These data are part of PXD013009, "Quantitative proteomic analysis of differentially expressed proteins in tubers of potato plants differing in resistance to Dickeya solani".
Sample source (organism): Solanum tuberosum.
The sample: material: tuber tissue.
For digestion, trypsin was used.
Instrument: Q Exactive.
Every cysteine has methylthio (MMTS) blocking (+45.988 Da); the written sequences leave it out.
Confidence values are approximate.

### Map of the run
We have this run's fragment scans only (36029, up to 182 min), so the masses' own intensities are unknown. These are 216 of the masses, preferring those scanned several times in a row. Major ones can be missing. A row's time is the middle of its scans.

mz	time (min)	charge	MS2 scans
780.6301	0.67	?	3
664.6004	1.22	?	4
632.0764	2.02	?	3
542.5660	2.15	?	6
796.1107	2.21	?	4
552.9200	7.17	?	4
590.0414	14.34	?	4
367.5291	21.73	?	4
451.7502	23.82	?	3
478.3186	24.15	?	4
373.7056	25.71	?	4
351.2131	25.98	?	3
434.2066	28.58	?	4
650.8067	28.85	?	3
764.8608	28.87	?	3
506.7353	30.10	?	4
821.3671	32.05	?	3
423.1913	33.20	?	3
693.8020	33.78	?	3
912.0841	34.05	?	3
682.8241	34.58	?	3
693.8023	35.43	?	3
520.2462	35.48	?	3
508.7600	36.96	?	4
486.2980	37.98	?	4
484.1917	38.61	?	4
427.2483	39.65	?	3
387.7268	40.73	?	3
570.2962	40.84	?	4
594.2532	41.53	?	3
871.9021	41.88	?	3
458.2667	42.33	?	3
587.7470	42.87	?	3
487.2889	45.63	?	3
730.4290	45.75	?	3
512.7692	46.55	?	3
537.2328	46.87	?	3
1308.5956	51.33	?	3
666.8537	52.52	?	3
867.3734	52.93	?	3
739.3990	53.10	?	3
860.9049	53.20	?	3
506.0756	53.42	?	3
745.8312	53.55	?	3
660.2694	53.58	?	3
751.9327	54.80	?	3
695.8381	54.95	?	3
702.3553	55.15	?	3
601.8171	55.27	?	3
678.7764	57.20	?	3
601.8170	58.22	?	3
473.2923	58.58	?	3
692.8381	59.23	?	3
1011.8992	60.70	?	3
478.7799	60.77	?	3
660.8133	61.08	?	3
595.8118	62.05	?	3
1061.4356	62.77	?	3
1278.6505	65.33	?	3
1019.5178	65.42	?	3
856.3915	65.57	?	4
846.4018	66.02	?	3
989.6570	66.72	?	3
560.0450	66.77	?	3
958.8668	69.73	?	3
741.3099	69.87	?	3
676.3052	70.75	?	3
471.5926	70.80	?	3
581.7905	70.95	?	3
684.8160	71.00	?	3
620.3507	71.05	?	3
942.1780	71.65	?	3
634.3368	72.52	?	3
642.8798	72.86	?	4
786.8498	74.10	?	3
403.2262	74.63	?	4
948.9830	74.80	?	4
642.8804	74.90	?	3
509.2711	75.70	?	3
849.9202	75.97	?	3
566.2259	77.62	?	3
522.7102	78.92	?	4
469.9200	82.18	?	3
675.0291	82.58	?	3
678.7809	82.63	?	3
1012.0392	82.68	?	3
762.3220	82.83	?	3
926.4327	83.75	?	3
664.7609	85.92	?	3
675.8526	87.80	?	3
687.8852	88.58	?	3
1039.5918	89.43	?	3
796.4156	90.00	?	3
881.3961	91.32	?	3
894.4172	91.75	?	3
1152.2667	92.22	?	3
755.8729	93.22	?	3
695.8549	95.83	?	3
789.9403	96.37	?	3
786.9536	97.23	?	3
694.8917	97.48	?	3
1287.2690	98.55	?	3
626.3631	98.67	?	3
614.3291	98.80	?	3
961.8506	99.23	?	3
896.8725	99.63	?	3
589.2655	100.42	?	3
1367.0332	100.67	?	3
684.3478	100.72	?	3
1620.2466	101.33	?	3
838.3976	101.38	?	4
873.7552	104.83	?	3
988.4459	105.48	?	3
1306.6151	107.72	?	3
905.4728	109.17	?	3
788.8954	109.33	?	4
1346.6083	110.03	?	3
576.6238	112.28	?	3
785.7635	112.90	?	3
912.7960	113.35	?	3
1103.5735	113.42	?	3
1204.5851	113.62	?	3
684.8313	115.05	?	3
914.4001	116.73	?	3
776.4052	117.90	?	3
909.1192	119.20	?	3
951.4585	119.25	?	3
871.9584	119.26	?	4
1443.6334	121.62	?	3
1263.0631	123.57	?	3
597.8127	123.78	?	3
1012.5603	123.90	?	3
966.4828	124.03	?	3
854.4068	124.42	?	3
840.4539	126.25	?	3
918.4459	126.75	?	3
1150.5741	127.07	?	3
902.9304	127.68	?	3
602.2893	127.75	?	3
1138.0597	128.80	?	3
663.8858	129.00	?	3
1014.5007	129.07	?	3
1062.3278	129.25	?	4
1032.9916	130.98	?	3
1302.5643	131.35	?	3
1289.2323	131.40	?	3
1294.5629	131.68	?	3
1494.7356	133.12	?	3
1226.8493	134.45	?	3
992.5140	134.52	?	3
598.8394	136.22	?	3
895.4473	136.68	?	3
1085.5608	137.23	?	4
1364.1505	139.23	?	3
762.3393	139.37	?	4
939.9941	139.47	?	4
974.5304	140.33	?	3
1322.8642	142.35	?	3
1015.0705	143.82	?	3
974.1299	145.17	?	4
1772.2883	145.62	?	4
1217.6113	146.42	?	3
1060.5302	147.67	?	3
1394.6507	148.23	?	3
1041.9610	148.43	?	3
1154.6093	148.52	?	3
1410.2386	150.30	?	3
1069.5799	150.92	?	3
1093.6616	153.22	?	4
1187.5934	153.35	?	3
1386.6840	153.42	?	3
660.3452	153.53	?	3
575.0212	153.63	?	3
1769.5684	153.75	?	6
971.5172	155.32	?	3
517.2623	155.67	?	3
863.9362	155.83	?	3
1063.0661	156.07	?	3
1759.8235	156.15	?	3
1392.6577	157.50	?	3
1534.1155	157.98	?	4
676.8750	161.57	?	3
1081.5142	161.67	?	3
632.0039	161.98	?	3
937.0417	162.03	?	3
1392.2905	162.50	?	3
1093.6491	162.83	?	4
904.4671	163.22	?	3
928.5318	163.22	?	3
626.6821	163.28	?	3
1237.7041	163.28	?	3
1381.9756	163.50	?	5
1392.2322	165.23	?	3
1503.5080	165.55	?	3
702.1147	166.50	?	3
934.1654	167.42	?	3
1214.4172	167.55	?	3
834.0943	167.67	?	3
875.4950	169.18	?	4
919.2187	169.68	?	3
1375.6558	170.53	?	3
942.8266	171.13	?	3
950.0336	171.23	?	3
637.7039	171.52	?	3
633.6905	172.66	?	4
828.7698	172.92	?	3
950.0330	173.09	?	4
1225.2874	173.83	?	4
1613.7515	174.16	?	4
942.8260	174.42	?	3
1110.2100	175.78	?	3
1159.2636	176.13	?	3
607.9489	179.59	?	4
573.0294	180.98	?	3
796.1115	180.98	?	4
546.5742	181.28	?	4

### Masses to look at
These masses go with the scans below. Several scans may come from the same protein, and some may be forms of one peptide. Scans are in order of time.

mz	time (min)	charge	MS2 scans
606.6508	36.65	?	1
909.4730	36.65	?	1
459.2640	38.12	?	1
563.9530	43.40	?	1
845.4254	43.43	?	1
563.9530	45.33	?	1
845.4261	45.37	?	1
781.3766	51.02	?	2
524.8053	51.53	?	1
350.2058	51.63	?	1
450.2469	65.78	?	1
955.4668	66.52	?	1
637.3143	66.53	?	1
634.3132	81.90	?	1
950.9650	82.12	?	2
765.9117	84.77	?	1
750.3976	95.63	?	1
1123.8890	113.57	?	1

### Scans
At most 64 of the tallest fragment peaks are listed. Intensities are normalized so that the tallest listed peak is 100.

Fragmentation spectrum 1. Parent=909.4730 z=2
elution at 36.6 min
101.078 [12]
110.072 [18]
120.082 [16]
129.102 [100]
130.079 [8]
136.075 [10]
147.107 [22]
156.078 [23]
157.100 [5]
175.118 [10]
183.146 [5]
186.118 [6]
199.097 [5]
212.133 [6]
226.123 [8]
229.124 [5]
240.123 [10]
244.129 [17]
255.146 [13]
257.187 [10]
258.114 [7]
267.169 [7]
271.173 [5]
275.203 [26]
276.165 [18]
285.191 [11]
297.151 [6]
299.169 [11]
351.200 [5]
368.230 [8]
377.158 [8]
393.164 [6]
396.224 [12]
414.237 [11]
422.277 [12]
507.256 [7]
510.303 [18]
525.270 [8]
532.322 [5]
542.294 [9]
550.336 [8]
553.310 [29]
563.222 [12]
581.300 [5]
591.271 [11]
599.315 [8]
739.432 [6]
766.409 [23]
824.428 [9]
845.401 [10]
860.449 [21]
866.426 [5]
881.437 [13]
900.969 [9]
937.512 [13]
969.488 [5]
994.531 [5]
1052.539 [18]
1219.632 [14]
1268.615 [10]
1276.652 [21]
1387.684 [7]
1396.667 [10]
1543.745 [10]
Ranked matches:
1. KGVEQGPQIDSEQFKK - secure
Source protein: Aldehyde dehydrogenase domain-containing protein (KY290_018703, A0ABQ7VEY5)
Fragment matches: 120.08 -> imm(F), 129.10 -> y1-H2O, 285.19 -> b3, 396.22 -> b4-H2O, 414.24 -> b4, 422.28 -> y3, 525.27 -> b5-NH3, 532.32 -> y4-H2O, 542.29 -> b5, 550.34 -> y4, 581.30 -> b6-H2O, 599.32 -> b6, 766.41 -> y6, 824.43 -> b8, 881.44 -> y7, 900.97 -> precursor-NH3^2+, 937.51 -> b9, 994.53 -> y8, 1052.54 -> b10, 1219.63 -> y10, 1268.62 -> b12, 1276.65 -> y11, 1387.68 -> y12-NH3, 1396.67 -> b13, 1543.75 -> b14

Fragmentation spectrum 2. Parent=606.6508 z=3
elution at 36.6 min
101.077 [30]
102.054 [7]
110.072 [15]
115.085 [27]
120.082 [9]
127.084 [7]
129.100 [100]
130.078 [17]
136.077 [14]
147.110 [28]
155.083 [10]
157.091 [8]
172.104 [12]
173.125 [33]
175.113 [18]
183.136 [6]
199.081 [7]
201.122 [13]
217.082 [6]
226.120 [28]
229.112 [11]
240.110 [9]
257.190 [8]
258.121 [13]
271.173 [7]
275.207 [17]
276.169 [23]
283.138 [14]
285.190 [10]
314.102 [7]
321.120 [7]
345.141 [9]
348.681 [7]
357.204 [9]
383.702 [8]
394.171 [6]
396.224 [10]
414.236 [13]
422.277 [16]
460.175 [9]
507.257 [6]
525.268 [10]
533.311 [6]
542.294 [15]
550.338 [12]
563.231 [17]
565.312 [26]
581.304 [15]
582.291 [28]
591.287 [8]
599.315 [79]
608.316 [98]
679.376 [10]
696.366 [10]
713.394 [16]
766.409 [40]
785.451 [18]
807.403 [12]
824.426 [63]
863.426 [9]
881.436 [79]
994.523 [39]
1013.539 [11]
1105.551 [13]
Same neutral mass as scan 1, at another charge and at about the same time. Shared peaks include scan 1's b5, b6, b8, y3, y4, y6, y7 and y8.
Ranked matches:
1. KGVEQGPQIDSEQFKK - secure
Source protein: Aldehyde dehydrogenase domain-containing protein (KY290_018703, A0ABQ7VEY5)
Fragment matches: 102.05 -> imm(E), 120.08 -> imm(F), 155.08 -> internal-GP, 217.08 -> internal-SE, 226.12 -> internal-PQ, 275.21 -> y2, 276.17 -> internal-FK, 283.14 -> internal-QGP, 285.19 -> b3, 345.14 -> internal-SEQ, 396.22 -> b4-H2O, 414.24 -> b4, 422.28 -> y3, 525.27 -> b5-NH3, 533.31 -> y4-NH3, 542.29 -> b5, 550.34 -> y4, 581.30 -> b6-H2O, 582.29 -> b6-NH3, 599.32 -> b6, 679.38 -> y5, 696.37 -> b7, 766.41 -> y6, 807.40 -> b8-NH3, 824.43 -> b8, 863.43 -> y7-H2O, 881.44 -> y7, 994.52 -> y8, 1105.55 -> y9-NH3

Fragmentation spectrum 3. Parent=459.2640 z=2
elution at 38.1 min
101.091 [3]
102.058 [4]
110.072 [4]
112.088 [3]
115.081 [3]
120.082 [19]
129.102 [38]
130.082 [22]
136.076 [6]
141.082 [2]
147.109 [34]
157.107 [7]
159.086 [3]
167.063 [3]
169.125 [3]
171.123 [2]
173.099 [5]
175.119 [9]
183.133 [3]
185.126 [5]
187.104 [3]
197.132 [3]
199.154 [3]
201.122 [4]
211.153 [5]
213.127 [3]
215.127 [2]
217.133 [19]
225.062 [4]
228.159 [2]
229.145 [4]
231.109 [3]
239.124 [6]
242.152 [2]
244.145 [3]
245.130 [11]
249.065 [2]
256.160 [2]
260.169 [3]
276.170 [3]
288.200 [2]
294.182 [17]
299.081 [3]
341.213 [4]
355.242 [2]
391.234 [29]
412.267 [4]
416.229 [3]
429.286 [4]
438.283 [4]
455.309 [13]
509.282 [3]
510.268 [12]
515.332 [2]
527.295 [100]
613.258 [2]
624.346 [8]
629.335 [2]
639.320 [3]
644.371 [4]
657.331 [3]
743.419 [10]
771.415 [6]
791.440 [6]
Ranked matches:
1. RVVGDPFK - secure
Source protein: Aldehyde dehydrogenase domain-containing protein (KY290_018703, A0ABQ7VEY5)
Fragment matches: 112.09 -> imm(R-NH3), 120.08 -> imm(F), 129.10 -> y1-H2O, 217.13 -> internal-PF-CO, 245.13 -> internal-PF, 276.17 -> y2-H2O, 294.18 -> y2, 355.24 -> b3, 391.23 -> y3, 412.27 -> b4, 509.28 -> b5-H2O, 510.27 -> b5-NH3, 527.30 -> b5, 624.35 -> b6, 743.42 -> a7, 771.42 -> b7

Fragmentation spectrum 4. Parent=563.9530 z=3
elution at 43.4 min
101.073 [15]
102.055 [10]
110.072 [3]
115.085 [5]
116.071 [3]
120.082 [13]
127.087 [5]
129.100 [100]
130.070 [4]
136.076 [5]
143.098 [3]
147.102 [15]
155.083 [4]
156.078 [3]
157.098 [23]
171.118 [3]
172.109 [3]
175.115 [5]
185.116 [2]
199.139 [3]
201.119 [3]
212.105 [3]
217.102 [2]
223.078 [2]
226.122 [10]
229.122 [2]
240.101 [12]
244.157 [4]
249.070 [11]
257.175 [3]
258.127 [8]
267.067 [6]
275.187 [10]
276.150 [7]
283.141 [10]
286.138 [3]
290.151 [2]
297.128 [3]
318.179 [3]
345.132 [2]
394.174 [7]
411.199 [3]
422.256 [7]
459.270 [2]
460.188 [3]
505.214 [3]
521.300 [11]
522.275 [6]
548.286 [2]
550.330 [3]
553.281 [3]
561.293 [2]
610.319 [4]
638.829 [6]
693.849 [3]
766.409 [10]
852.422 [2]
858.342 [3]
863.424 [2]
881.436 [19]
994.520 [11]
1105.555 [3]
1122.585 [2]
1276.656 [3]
Compared with scan 2, the neutral mass is about 128.09 Da lighter. The peaks in common include scan 2's y4, y6, y7 and y8. Shifted by that mass: that scan's b3 to 157.10 (b2 here), b4 to 286.14 (b3 here).
Ranked matches:
1. GVEQGPQIDSEQFKK - secure
Source protein: Aldehyde dehydrogenase domain-containing protein (KY290_018703, A0ABQ7VEY5)
Fragment matches: 102.06 -> imm(E), 120.08 -> imm(F), 157.10 -> b2, 283.14 -> internal-QGP, 286.14 -> b3, 411.20 -> internal-QGPQ, 550.33 -> y4, 553.28 -> y9-NH3^2+, 610.32 -> y10^2+, 638.83 -> y11^2+, 693.85 -> y12-H2O^2+, 766.41 -> y6, 863.42 -> y7-H2O, 881.44 -> y7, 994.52 -> y8, 1105.56 -> y9-NH3, 1122.59 -> y9, 1276.66 -> y11

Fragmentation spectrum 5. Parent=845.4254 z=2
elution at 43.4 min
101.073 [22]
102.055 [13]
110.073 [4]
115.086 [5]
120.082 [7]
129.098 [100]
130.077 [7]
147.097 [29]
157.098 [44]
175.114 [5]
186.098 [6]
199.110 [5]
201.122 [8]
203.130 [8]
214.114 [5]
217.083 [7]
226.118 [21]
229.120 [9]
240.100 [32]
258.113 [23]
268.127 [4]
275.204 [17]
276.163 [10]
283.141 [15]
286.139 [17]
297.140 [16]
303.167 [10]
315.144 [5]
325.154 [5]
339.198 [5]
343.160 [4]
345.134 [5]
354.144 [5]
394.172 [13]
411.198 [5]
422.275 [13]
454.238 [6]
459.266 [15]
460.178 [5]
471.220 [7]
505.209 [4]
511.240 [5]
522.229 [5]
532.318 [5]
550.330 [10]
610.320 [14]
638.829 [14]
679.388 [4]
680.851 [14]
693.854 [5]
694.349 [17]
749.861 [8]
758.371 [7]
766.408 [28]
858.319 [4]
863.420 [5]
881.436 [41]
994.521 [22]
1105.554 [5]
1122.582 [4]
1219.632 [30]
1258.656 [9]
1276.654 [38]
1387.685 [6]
The same neutral mass as scan 4, at another charge and at about the same time. Shared peaks include that scan's y4, y6, y7, y8, y9, y10^2+, y11 and y11^2+.
Ranked matches:
1. GVEQGPQIDSEQFKK - secure
Source protein: Aldehyde dehydrogenase domain-containing protein (KY290_018703, A0ABQ7VEY5)
Fragment matches: 102.06 -> imm(E), 120.08 -> imm(F), 157.10 -> b2, 201.12 -> internal-VE-CO, 217.08 -> internal-SE, 226.12 -> internal-PQ, 229.12 -> internal-VE, 268.13 -> b3-H2O, 275.20 -> y2, 283.14 -> internal-QGP, 286.14 -> b3, 411.20 -> internal-QGPQ, 422.28 -> y3, 471.22 -> b5, 550.33 -> y4, 610.32 -> y10^2+, 638.83 -> y11^2+, 679.39 -> y5, 693.85 -> y12-H2O^2+, 694.35 -> y12-NH3^2+, 758.37 -> y13-H2O^2+, 766.41 -> y6, 863.42 -> y7-H2O, 881.44 -> y7, 994.52 -> y8, 1105.55 -> y9-NH3, 1122.58 -> y9, 1219.63 -> y10, 1258.66 -> y11-H2O, 1276.65 -> y11, 1387.69 -> y12-NH3

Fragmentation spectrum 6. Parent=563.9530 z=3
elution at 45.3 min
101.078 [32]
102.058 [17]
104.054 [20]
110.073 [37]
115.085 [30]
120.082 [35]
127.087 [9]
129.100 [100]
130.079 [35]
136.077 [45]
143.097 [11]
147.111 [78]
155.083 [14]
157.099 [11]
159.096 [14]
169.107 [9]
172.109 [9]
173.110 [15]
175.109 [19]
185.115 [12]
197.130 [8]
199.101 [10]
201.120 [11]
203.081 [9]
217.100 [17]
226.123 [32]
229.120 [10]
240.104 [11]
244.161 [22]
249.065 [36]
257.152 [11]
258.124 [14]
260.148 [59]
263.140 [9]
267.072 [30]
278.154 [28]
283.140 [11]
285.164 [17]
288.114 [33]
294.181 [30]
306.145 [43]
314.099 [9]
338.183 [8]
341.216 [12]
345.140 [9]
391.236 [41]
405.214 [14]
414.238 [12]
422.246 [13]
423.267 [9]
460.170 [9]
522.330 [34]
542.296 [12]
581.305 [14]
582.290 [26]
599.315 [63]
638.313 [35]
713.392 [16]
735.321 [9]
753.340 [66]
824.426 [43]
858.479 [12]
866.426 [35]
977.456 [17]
Compared with scan 2, this peptide measures about 128.09 Da lighter. The peaks in common include that scan's b4, b5, b6 and b8. Shifted by that mass: scan 2's y2 to 147.11 (y1 here), y3 to 294.18 (y2 here), y6 to 638.31 (y5 here), y7 to 753.34 (y6 here), y8 to 866.43 (y7 here).
Ranked matches:
1. KGVEQGPQIDSEQFK - secure
Source protein: Aldehyde dehydrogenase domain-containing protein (KY290_018703, A0ABQ7VEY5)
Fragment matches: 120.08 -> imm(F), 143.10 -> b3^2+, 147.11 -> y1, 263.14 -> b5-NH3^2+, 283.14 -> internal-QGP, 294.18 -> y2, 345.14 -> internal-SEQ, 405.21 -> y3-NH3, 414.24 -> b4, 460.17 -> internal-DSEQ, 542.30 -> b5, 581.31 -> b6-H2O, 582.29 -> b6-NH3, 599.32 -> b6, 638.31 -> y5, 753.34 -> y6, 824.43 -> b8, 866.43 -> y7, 977.46 -> y8-NH3

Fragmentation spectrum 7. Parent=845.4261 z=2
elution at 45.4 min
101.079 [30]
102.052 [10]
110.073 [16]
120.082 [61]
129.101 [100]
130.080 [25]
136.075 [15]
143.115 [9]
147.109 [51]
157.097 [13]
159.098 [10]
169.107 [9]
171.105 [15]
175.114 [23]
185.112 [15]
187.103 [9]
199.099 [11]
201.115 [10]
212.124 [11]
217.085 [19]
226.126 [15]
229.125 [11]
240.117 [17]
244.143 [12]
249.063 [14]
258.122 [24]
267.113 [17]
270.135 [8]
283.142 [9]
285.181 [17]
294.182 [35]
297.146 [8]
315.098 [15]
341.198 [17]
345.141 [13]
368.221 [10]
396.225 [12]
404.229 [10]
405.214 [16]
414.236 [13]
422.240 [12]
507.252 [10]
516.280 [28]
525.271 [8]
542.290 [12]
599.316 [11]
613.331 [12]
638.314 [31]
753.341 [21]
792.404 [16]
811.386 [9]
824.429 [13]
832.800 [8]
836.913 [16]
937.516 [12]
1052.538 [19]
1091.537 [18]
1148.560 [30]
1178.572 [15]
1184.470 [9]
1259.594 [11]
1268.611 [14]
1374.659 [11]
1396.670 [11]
Same neutral mass as scan 6, at another charge and at about the same time. Shared peaks include scan 6's b4, b5, b6, b8, y2, y5 and y6.
Ranked matches:
1. KGVEQGPQIDSEQFK - secure
Source protein: Aldehyde dehydrogenase domain-containing protein (KY290_018703, A0ABQ7VEY5)
Fragment matches: 120.08 -> imm(F), 129.10 -> y1-H2O, 283.14 -> internal-QGP, 294.18 -> y2, 345.14 -> internal-SEQ, 396.23 -> b4-H2O, 404.23 -> y3-H2O, 405.21 -> y3-NH3, 414.24 -> b4, 422.24 -> y3, 525.27 -> b5-NH3, 542.29 -> b5, 599.32 -> b6, 638.31 -> y5, 753.34 -> y6, 824.43 -> b8, 836.91 -> precursor-NH3^2+, 937.52 -> b9, 1052.54 -> b10, 1091.54 -> y9, 1148.56 -> y10, 1259.59 -> y11-NH3, 1268.61 -> b12, 1396.67 -> b13

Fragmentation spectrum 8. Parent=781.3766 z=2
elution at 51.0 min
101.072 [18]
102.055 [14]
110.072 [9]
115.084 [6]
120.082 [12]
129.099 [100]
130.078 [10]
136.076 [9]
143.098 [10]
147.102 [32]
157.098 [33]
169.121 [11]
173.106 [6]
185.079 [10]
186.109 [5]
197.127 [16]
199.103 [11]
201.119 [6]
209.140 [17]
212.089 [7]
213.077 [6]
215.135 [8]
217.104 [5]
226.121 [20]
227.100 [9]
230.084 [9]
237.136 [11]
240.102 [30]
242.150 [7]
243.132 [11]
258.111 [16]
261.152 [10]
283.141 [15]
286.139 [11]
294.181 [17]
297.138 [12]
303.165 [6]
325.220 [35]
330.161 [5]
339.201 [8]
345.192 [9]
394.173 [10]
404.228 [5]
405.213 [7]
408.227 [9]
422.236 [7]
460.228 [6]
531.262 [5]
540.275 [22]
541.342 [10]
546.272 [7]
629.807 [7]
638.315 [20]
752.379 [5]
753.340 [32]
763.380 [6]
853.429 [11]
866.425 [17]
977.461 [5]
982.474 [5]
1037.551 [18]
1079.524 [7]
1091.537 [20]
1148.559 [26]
Against scan 5, the neutral mass is about 128.10 Da lighter. The peaks in common include that scan's b2 and b3. Shifted by that mass: scan 5's y3 to 294.18 (y2 here), y4 to 422.24 (y3 here), y6 to 638.32 (y5 here), y7 to 753.34 (y6 here), y8 to 866.43 (y7 here).
Ranked matches:
1. GVEQGPQIDSEQFK - secure
Source protein: Aldehyde dehydrogenase domain-containing protein (KY290_018703, A0ABQ7VEY5)
Fragment matches: 101.07 -> imm(Q), 102.06 -> imm(E), 120.08 -> imm(F), 157.10 -> b2, 283.14 -> internal-QGP, 286.14 -> b3, 294.18 -> y2, 339.20 -> internal-PQI, 404.23 -> y3-H2O, 405.21 -> y3-NH3, 422.24 -> y3, 546.27 -> y9^2+, 629.81 -> y11-H2O^2+, 638.32 -> y5, 753.34 -> y6, 866.43 -> y7, 977.46 -> y8-NH3, 1091.54 -> y9, 1148.56 -> y10

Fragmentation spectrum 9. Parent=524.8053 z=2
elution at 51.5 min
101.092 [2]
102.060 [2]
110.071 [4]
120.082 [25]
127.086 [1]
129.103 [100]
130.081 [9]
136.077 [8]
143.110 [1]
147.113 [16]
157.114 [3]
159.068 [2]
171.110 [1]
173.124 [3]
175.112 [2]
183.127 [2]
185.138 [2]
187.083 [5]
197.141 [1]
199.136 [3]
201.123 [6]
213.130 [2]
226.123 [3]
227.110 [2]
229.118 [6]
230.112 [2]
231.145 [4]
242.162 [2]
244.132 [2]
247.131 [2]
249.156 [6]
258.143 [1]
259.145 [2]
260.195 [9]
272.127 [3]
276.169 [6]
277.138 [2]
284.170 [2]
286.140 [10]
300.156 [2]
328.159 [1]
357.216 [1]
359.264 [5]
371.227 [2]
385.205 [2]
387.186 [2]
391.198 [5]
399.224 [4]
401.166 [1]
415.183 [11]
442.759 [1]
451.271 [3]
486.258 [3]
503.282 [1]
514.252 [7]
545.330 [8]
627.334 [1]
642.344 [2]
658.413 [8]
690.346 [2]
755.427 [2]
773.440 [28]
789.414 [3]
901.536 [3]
Ranked matches:
1. FKDIGEVIK - secure
Source protein: Aldehyde dehydrogenase domain-containing protein (KY290_018703, A0ABQ7VEY5)
Fragment matches: 120.08 -> imm(F), 129.10 -> y1-H2O, 147.11 -> y1, 244.13 -> b4-NH3^2+, 259.15 -> b2-NH3, 260.20 -> y2, 276.17 -> b2, 286.14 -> internal-DIG, 300.16 -> internal-IGE, 359.26 -> y3, 391.20 -> b3, 399.22 -> internal-IGEV, 415.18 -> internal-DIGE, 442.76 -> y8-NH3^2+, 451.27 -> y8^2+, 545.33 -> y5, 658.41 -> y6, 690.35 -> b6, 755.43 -> y7-H2O, 773.44 -> y7, 789.41 -> b7, 901.54 -> y8

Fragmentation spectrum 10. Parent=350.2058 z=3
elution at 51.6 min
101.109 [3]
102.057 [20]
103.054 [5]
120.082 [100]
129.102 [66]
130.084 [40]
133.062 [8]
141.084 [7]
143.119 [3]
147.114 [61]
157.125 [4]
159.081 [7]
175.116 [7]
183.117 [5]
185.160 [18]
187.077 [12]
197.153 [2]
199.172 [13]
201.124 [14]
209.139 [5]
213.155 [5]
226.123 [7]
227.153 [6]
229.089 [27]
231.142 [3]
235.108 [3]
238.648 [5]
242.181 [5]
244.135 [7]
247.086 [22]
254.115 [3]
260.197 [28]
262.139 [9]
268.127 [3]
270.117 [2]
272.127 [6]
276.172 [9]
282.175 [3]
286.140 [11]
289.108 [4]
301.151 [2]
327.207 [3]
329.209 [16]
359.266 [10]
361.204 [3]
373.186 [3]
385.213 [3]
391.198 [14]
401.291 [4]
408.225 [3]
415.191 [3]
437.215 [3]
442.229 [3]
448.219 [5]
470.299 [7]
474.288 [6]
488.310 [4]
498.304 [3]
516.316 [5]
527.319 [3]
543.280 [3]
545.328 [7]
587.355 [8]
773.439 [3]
The same neutral mass as scan 9, at another charge and at about the same time. Recurring here: that scan's b2, b3, y1, y2, y3, y5 and y7.
Ranked matches:
1. FKDIGEVIK - secure
Source protein: Aldehyde dehydrogenase domain-containing protein (KY290_018703, A0ABQ7VEY5)
Fragment matches: 101.11 -> imm(K), 120.08 -> imm(F), 129.10 -> y1-H2O, 147.11 -> y1, 244.14 -> b4-NH3^2+, 260.20 -> y2, 276.17 -> b2, 286.14 -> internal-DIG, 359.27 -> y3, 373.19 -> b3-H2O, 391.20 -> b3, 470.30 -> y4-H2O, 488.31 -> y4, 527.32 -> y5-H2O, 545.33 -> y5, 773.44 -> y7

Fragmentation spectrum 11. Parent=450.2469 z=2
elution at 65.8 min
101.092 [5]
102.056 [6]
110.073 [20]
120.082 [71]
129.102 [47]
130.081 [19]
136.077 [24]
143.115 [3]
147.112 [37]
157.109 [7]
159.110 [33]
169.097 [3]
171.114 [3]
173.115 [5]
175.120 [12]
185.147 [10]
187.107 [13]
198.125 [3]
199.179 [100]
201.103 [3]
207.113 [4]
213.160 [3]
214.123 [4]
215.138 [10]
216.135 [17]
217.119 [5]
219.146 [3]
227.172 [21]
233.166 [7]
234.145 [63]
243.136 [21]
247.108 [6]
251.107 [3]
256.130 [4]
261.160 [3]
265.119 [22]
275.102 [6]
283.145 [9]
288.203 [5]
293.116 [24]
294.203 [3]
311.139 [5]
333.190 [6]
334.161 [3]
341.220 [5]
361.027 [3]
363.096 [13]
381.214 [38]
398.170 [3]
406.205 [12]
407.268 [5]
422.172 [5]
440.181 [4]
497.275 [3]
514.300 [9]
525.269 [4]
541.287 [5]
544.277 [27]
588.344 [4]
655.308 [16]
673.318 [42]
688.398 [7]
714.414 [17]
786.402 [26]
Ranked matches:
1. LLEYFSK - secure
Source protein: RRM domain-containing protein (KY290_000364, A0ABQ7WKK9)
Fragment matches: 102.06 -> imm(E), 120.08 -> imm(F), 129.10 -> y1-H2O, 136.08 -> imm(Y), 147.11 -> y1, 199.18 -> a2, 215.14 -> internal-LE-CO, 216.14 -> y2-H2O, 217.12 -> y2-NH3, 227.17 -> b2, 234.15 -> y2, 243.14 -> internal-LE, 265.12 -> internal-EY-CO, 275.10 -> internal-EY-H2O, 283.15 -> internal-YF-CO, 293.12 -> internal-EY, 311.14 -> internal-YF, 381.21 -> y3, 398.17 -> internal-YFS, 422.17 -> internal-EYF-H2O, 440.18 -> internal-EYF, 544.28 -> y4, 655.31 -> y5-H2O, 673.32 -> y5, 786.40 -> y6

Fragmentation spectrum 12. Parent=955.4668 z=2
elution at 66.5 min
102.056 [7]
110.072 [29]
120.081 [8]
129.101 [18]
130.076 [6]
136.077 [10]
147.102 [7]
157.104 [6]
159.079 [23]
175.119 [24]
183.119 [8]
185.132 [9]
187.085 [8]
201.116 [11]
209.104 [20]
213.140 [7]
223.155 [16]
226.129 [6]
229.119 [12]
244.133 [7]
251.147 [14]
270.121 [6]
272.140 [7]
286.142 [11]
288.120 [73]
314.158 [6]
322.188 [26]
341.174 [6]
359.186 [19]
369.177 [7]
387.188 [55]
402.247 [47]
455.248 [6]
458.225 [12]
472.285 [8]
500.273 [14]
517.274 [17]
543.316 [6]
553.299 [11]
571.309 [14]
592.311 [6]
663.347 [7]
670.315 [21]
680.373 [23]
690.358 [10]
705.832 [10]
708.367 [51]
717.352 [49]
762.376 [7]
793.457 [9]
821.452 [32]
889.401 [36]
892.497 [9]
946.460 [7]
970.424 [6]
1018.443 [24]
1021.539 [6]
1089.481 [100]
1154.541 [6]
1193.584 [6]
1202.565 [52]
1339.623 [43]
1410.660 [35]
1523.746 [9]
Ranked matches:
1. TGEVIAHIAEGDAEDINR - secure
Source protein: a variant or close relative of Aldehyde dehydrogenase domain-containing protein (KY290_018703, A0ABQ7VEY5)
Fragment matches: 102.06 -> imm(E), 110.07 -> imm(H), 159.08 -> b2, 175.12 -> y1, 209.10 -> internal-AH, 229.12 -> internal-EV, 286.14 -> internal-GEV, 288.12 -> b3, 322.19 -> internal-IAH, 369.18 -> b4-H2O, 387.19 -> b4, 402.25 -> y3, 500.27 -> b5, 517.27 -> y4, 543.32 -> a6, 553.30 -> b6-H2O, 571.31 -> b6, 670.32 -> y12^2+, 680.37 -> a7, 690.36 -> b7-H2O, 705.83 -> y13^2+, 708.37 -> b7, 717.35 -> y6, 762.38 -> y14^2+, 793.46 -> a8, 821.45 -> b8, 889.40 -> y8, 892.50 -> b9, 946.46 -> precursor-H2O^2+, 1018.44 -> y9, 1021.54 -> b10, 1089.48 -> y10, 1193.58 -> b12, 1202.57 -> y11, 1339.62 -> y12, 1410.66 -> y13, 1523.75 -> y14

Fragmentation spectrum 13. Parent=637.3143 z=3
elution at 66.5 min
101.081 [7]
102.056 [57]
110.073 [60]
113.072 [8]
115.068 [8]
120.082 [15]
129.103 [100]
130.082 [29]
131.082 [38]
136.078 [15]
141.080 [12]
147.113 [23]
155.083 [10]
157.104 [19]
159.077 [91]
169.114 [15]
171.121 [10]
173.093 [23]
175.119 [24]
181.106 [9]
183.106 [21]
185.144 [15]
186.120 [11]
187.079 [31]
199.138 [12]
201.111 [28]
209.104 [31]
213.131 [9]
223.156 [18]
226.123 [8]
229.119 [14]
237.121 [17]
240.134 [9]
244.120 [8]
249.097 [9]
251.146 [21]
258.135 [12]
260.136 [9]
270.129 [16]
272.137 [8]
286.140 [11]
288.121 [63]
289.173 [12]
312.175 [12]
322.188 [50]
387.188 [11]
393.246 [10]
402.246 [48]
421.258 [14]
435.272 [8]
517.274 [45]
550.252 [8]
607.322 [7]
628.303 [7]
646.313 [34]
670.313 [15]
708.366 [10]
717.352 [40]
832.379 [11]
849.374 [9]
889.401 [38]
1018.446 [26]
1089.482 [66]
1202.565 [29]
The same neutral mass as scan 12, in a different charge state and at about the same time. The peaks in common include scan 12's y3, y4, y6, y8, y9, y10, y11 and y12^2+.
Ranked matches:
1. TGEVIAHIAEGDAEDINR - secure
Source protein: a variant or close relative of Aldehyde dehydrogenase domain-containing protein (KY290_018703, A0ABQ7VEY5)
Fragment matches: 102.06 -> imm(E), 110.07 -> imm(H), 131.08 -> a2, 159.08 -> b2, 175.12 -> y1, 181.11 -> internal-AH-CO, 209.10 -> internal-AH, 229.12 -> internal-EV, 272.14 -> y2-NH3, 286.14 -> internal-GEV, 288.12 -> b3, 322.19 -> internal-IAH, 387.19 -> b4, 402.25 -> y3, 421.26 -> internal-VIAH, 435.27 -> internal-IAHI, 517.27 -> y4, 628.30 -> y5-H2O, 646.31 -> y5, 670.31 -> y12^2+, 708.37 -> b7, 717.35 -> y6, 832.38 -> y7, 889.40 -> y8, 1018.45 -> y9, 1089.48 -> y10, 1202.57 -> y11

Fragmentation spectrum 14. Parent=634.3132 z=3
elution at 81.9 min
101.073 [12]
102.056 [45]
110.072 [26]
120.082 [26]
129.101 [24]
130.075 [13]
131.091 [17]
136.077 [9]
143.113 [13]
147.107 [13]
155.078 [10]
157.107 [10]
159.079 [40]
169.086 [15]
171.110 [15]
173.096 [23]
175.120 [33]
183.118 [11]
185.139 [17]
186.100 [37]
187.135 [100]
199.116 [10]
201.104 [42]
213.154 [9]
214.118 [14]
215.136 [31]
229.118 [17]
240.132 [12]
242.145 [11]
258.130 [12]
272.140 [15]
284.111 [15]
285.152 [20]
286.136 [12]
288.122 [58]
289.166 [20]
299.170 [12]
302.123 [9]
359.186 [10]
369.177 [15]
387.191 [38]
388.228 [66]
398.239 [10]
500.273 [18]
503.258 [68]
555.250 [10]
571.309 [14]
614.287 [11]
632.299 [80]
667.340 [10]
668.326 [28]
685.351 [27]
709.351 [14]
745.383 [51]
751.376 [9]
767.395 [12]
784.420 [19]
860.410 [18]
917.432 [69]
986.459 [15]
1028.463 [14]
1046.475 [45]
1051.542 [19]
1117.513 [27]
Ranked matches:
1. TGEVIANVAEGDLEDVNR - secure
Source protein: Aldehyde dehydrogenase domain-containing protein (KY290_018703, A0ABQ7VEY5)
Fragment matches: 102.06 -> imm(E), 157.11 -> y1-H2O, 159.08 -> b2, 175.12 -> y1, 214.12 -> internal-NV, 229.12 -> internal-EV, 288.12 -> b3, 299.17 -> internal-IAN, 369.18 -> b4-H2O, 387.19 -> b4, 388.23 -> y3, 398.24 -> internal-VIAN, 500.27 -> b5, 503.26 -> y4, 571.31 -> b6, 614.29 -> y5-H2O, 632.30 -> y5, 667.34 -> b7-H2O, 668.33 -> b7-NH3, 685.35 -> b7, 745.38 -> y6, 767.40 -> b8-NH3, 784.42 -> b8, 860.41 -> y7, 917.43 -> y8, 1028.46 -> y9-H2O, 1046.48 -> y9, 1117.51 -> y10

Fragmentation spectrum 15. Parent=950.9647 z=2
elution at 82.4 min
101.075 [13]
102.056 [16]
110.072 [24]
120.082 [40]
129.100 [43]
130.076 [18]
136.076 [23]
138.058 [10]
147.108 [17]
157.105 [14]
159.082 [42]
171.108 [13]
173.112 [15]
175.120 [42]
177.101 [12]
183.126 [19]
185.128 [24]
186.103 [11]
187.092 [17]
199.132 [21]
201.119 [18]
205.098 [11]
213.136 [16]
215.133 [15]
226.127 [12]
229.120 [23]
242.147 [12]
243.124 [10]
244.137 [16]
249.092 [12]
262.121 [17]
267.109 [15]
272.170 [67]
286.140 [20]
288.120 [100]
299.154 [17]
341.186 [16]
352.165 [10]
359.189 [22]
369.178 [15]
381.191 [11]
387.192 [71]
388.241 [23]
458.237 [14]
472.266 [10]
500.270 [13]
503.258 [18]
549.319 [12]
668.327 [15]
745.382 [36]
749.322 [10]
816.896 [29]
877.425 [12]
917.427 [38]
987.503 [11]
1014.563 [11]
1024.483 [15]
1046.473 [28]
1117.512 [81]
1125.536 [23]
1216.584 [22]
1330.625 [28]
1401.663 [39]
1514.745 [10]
The same neutral mass as scan 14, in a different charge state and at about the same time. Recurring here: scan 14's b4, b5, y1, y4, y6, y8, y9 and y10.
Ranked matches:
1. TGEVIANVAEGDLEDVNR - secure
Source protein: Aldehyde dehydrogenase domain-containing protein (KY290_018703, A0ABQ7VEY5)
Fragment matches: 102.06 -> imm(E), 175.12 -> y1, 286.14 -> internal-GEV, 288.12 -> b3, 369.18 -> b4-H2O, 387.19 -> b4, 500.27 -> b5, 503.26 -> y4, 668.33 -> b7-NH3, 745.38 -> y6, 917.43 -> y8, 1024.48 -> b11-NH3, 1046.47 -> y9, 1117.51 -> y10, 1216.58 -> y11, 1330.63 -> y12, 1401.66 -> y13, 1514.75 -> y14

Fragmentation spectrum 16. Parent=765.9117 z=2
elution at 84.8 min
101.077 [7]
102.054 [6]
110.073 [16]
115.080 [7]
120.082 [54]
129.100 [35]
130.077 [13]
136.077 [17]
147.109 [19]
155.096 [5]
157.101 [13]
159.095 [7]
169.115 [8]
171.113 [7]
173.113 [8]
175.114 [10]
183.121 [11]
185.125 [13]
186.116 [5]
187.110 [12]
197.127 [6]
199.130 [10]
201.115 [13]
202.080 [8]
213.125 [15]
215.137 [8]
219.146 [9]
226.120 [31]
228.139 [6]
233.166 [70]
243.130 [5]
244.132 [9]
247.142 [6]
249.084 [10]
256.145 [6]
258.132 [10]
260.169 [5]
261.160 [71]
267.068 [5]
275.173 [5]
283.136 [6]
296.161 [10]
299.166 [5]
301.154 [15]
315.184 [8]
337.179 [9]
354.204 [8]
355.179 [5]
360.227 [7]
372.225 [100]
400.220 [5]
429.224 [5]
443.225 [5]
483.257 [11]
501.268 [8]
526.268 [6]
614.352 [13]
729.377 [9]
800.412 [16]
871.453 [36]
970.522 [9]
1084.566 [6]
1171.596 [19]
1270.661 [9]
Ranked matches:
1. IFVSNVAADLEPQK - secure
Source protein: RRM domain-containing protein (KY290_000364, A0ABQ7WKK9)
Fragment matches: 102.05 -> imm(E), 120.08 -> imm(F), 171.11 -> internal-VA, 187.11 -> internal-VS, 202.08 -> internal-SN, 226.12 -> internal-PQ, 233.17 -> a2, 247.14 -> internal-FV, 261.16 -> b2, 275.17 -> y2, 360.23 -> b3, 372.23 -> y3, 400.22 -> internal-VSNV, 483.26 -> y4-H2O, 501.27 -> y4, 614.35 -> y5, 729.38 -> y6, 800.41 -> y7, 871.45 -> y8, 970.52 -> y9, 1084.57 -> y10, 1171.60 -> y11, 1270.66 -> y12

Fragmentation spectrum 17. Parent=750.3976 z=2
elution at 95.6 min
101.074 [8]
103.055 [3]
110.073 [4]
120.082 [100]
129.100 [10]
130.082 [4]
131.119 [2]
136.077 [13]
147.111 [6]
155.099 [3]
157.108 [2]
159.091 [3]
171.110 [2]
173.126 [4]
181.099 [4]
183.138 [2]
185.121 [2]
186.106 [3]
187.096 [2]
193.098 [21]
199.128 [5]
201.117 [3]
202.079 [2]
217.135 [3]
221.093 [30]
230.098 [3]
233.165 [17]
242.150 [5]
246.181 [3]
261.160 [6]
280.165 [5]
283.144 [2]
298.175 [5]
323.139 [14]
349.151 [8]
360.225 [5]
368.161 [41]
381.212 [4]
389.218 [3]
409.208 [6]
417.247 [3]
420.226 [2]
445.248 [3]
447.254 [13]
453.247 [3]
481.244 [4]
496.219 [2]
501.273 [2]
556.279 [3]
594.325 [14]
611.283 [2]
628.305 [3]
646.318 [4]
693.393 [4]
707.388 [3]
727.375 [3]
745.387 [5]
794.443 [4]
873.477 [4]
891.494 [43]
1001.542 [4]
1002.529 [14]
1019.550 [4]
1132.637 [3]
Ranked matches:
1. GYFIQPTVFSNVK - secure
Source protein: Aldehyde dehydrogenase domain-containing protein (KY290_018703, A0ABQ7VEY5)
Fragment matches: 120.08 -> imm(F), 136.08 -> imm(Y), 147.11 -> y1, 193.10 -> a2, 221.09 -> b2, 233.17 -> internal-FI-CO, 242.15 -> internal-IQ, 246.18 -> y2, 261.16 -> internal-FI, 280.17 -> internal-PTV-H2O, 298.18 -> internal-PTV, 349.15 -> internal-FSN, 360.23 -> y3, 368.16 -> b3, 389.22 -> internal-FIQ, 445.25 -> internal-PTVF, 447.25 -> y4, 453.25 -> a4, 481.24 -> b4, 501.27 -> y9-H2O^2+, 594.33 -> y5, 646.32 -> internal-PTVFSN, 693.39 -> y6, 794.44 -> y7, 873.48 -> y8-H2O, 891.49 -> y8, 1001.54 -> y9-H2O, 1002.53 -> y9-NH3, 1019.55 -> y9, 1132.64 -> y10

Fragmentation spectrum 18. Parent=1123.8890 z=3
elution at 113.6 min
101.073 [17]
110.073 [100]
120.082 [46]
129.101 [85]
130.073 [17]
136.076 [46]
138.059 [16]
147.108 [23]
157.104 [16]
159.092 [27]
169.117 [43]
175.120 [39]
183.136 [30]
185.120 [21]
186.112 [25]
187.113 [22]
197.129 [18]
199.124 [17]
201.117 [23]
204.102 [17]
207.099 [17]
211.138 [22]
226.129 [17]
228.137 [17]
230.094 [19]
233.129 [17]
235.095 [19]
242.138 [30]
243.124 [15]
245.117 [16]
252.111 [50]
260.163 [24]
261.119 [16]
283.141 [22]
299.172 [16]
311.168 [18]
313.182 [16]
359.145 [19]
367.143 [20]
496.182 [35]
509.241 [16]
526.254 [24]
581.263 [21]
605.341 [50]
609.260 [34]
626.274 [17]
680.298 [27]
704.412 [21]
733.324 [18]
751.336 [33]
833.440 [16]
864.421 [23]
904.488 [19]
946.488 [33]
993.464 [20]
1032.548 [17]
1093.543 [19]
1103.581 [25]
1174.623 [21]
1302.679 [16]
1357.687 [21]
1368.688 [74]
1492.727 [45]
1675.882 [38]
Ranked matches:
1. HNDEIAALETWDNGKPYLQAAQAEVPSFVR - secure
Source protein: Aldehyde dehydrogenase domain-containing protein (KY290_018703, A0ABQ7VEY5)
Fragment matches: 110.07 -> imm(H), 120.08 -> imm(F), 136.08 -> imm(Y), 159.09 -> imm(W), 175.12 -> y1, 197.13 -> internal-VP, 252.11 -> b2, 367.14 -> b3, 496.18 -> b4, 605.34 -> y5, 609.26 -> b5, 680.30 -> b6, 704.41 -> y6, 733.32 -> b7-H2O, 751.34 -> b7, 833.44 -> y7, 864.42 -> b8, 904.49 -> y8, 993.46 -> b9, 1032.55 -> y9, 1103.58 -> y10, 1174.62 -> y11, 1302.68 -> y12, 1675.88 -> y15

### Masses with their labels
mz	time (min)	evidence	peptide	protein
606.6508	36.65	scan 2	KGVEQGPQIDSEQFKK	Aldehyde dehydrogenase domain-containing protein (A0ABQ7VEY5)
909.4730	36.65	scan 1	KGVEQGPQIDSEQFKK	Aldehyde dehydrogenase domain-containing protein (A0ABQ7VEY5)
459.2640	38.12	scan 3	RVVGDPFK	Aldehyde dehydrogenase domain-containing protein (A0ABQ7VEY5)
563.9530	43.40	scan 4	GVEQGPQIDSEQFKK	Aldehyde dehydrogenase domain-containing protein (A0ABQ7VEY5)
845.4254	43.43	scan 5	GVEQGPQIDSEQFKK	Aldehyde dehydrogenase domain-containing protein (A0ABQ7VEY5)
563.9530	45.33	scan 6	KGVEQGPQIDSEQFK	Aldehyde dehydrogenase domain-containing protein (A0ABQ7VEY5)
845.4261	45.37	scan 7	KGVEQGPQIDSEQFK	Aldehyde dehydrogenase domain-containing protein (A0ABQ7VEY5)
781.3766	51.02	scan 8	GVEQGPQIDSEQFK	Aldehyde dehydrogenase domain-containing protein (A0ABQ7VEY5)
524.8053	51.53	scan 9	FKDIGEVIK	Aldehyde dehydrogenase domain-containing protein (A0ABQ7VEY5)
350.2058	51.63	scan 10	FKDIGEVIK	Aldehyde dehydrogenase domain-containing protein (A0ABQ7VEY5)
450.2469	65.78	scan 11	LLEYFSK	RRM domain-containing protein (A0ABQ7WKK9)
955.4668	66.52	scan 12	TGEVIAHIAEGDAEDINR	a variant or close relative of Aldehyde dehydrogenase domain-containing protein (A0ABQ7VEY5)
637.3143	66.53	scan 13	TGEVIAHIAEGDAEDINR	a variant or close relative of Aldehyde dehydrogenase domain-containing protein (A0ABQ7VEY5)
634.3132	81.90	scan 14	TGEVIANVAEGDLEDVNR	Aldehyde dehydrogenase domain-containing protein (A0ABQ7VEY5)
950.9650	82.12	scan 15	TGEVIANVAEGDLEDVNR	Aldehyde dehydrogenase domain-containing protein (A0ABQ7VEY5)
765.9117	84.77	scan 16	IFVSNVAADLEPQK	RRM domain-containing protein (A0ABQ7WKK9)
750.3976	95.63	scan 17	GYFIQPTVFSNVK	Aldehyde dehydrogenase domain-containing protein (A0ABQ7VEY5)
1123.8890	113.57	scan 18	HNDEIAALETWDNGKPYLQAAQAEVPSFVR	Aldehyde dehydrogenase domain-containing protein (A0ABQ7VEY5)

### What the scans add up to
- Scans 1, 2, 3, 4, 5, 6, 7, 8, 9, 10, 12, 13, 14, 15, 17 and 18: 10 peptides of Aldehyde dehydrogenase domain-containing protein (KY290_018703, A0ABQ7VEY5) or of its close relatives.
- Scans 11 and 16: 2 peptides of RRM domain-containing protein (KY290_000364, A0ABQ7WKK9). These scans cover residues 259-279 of its 606 residues.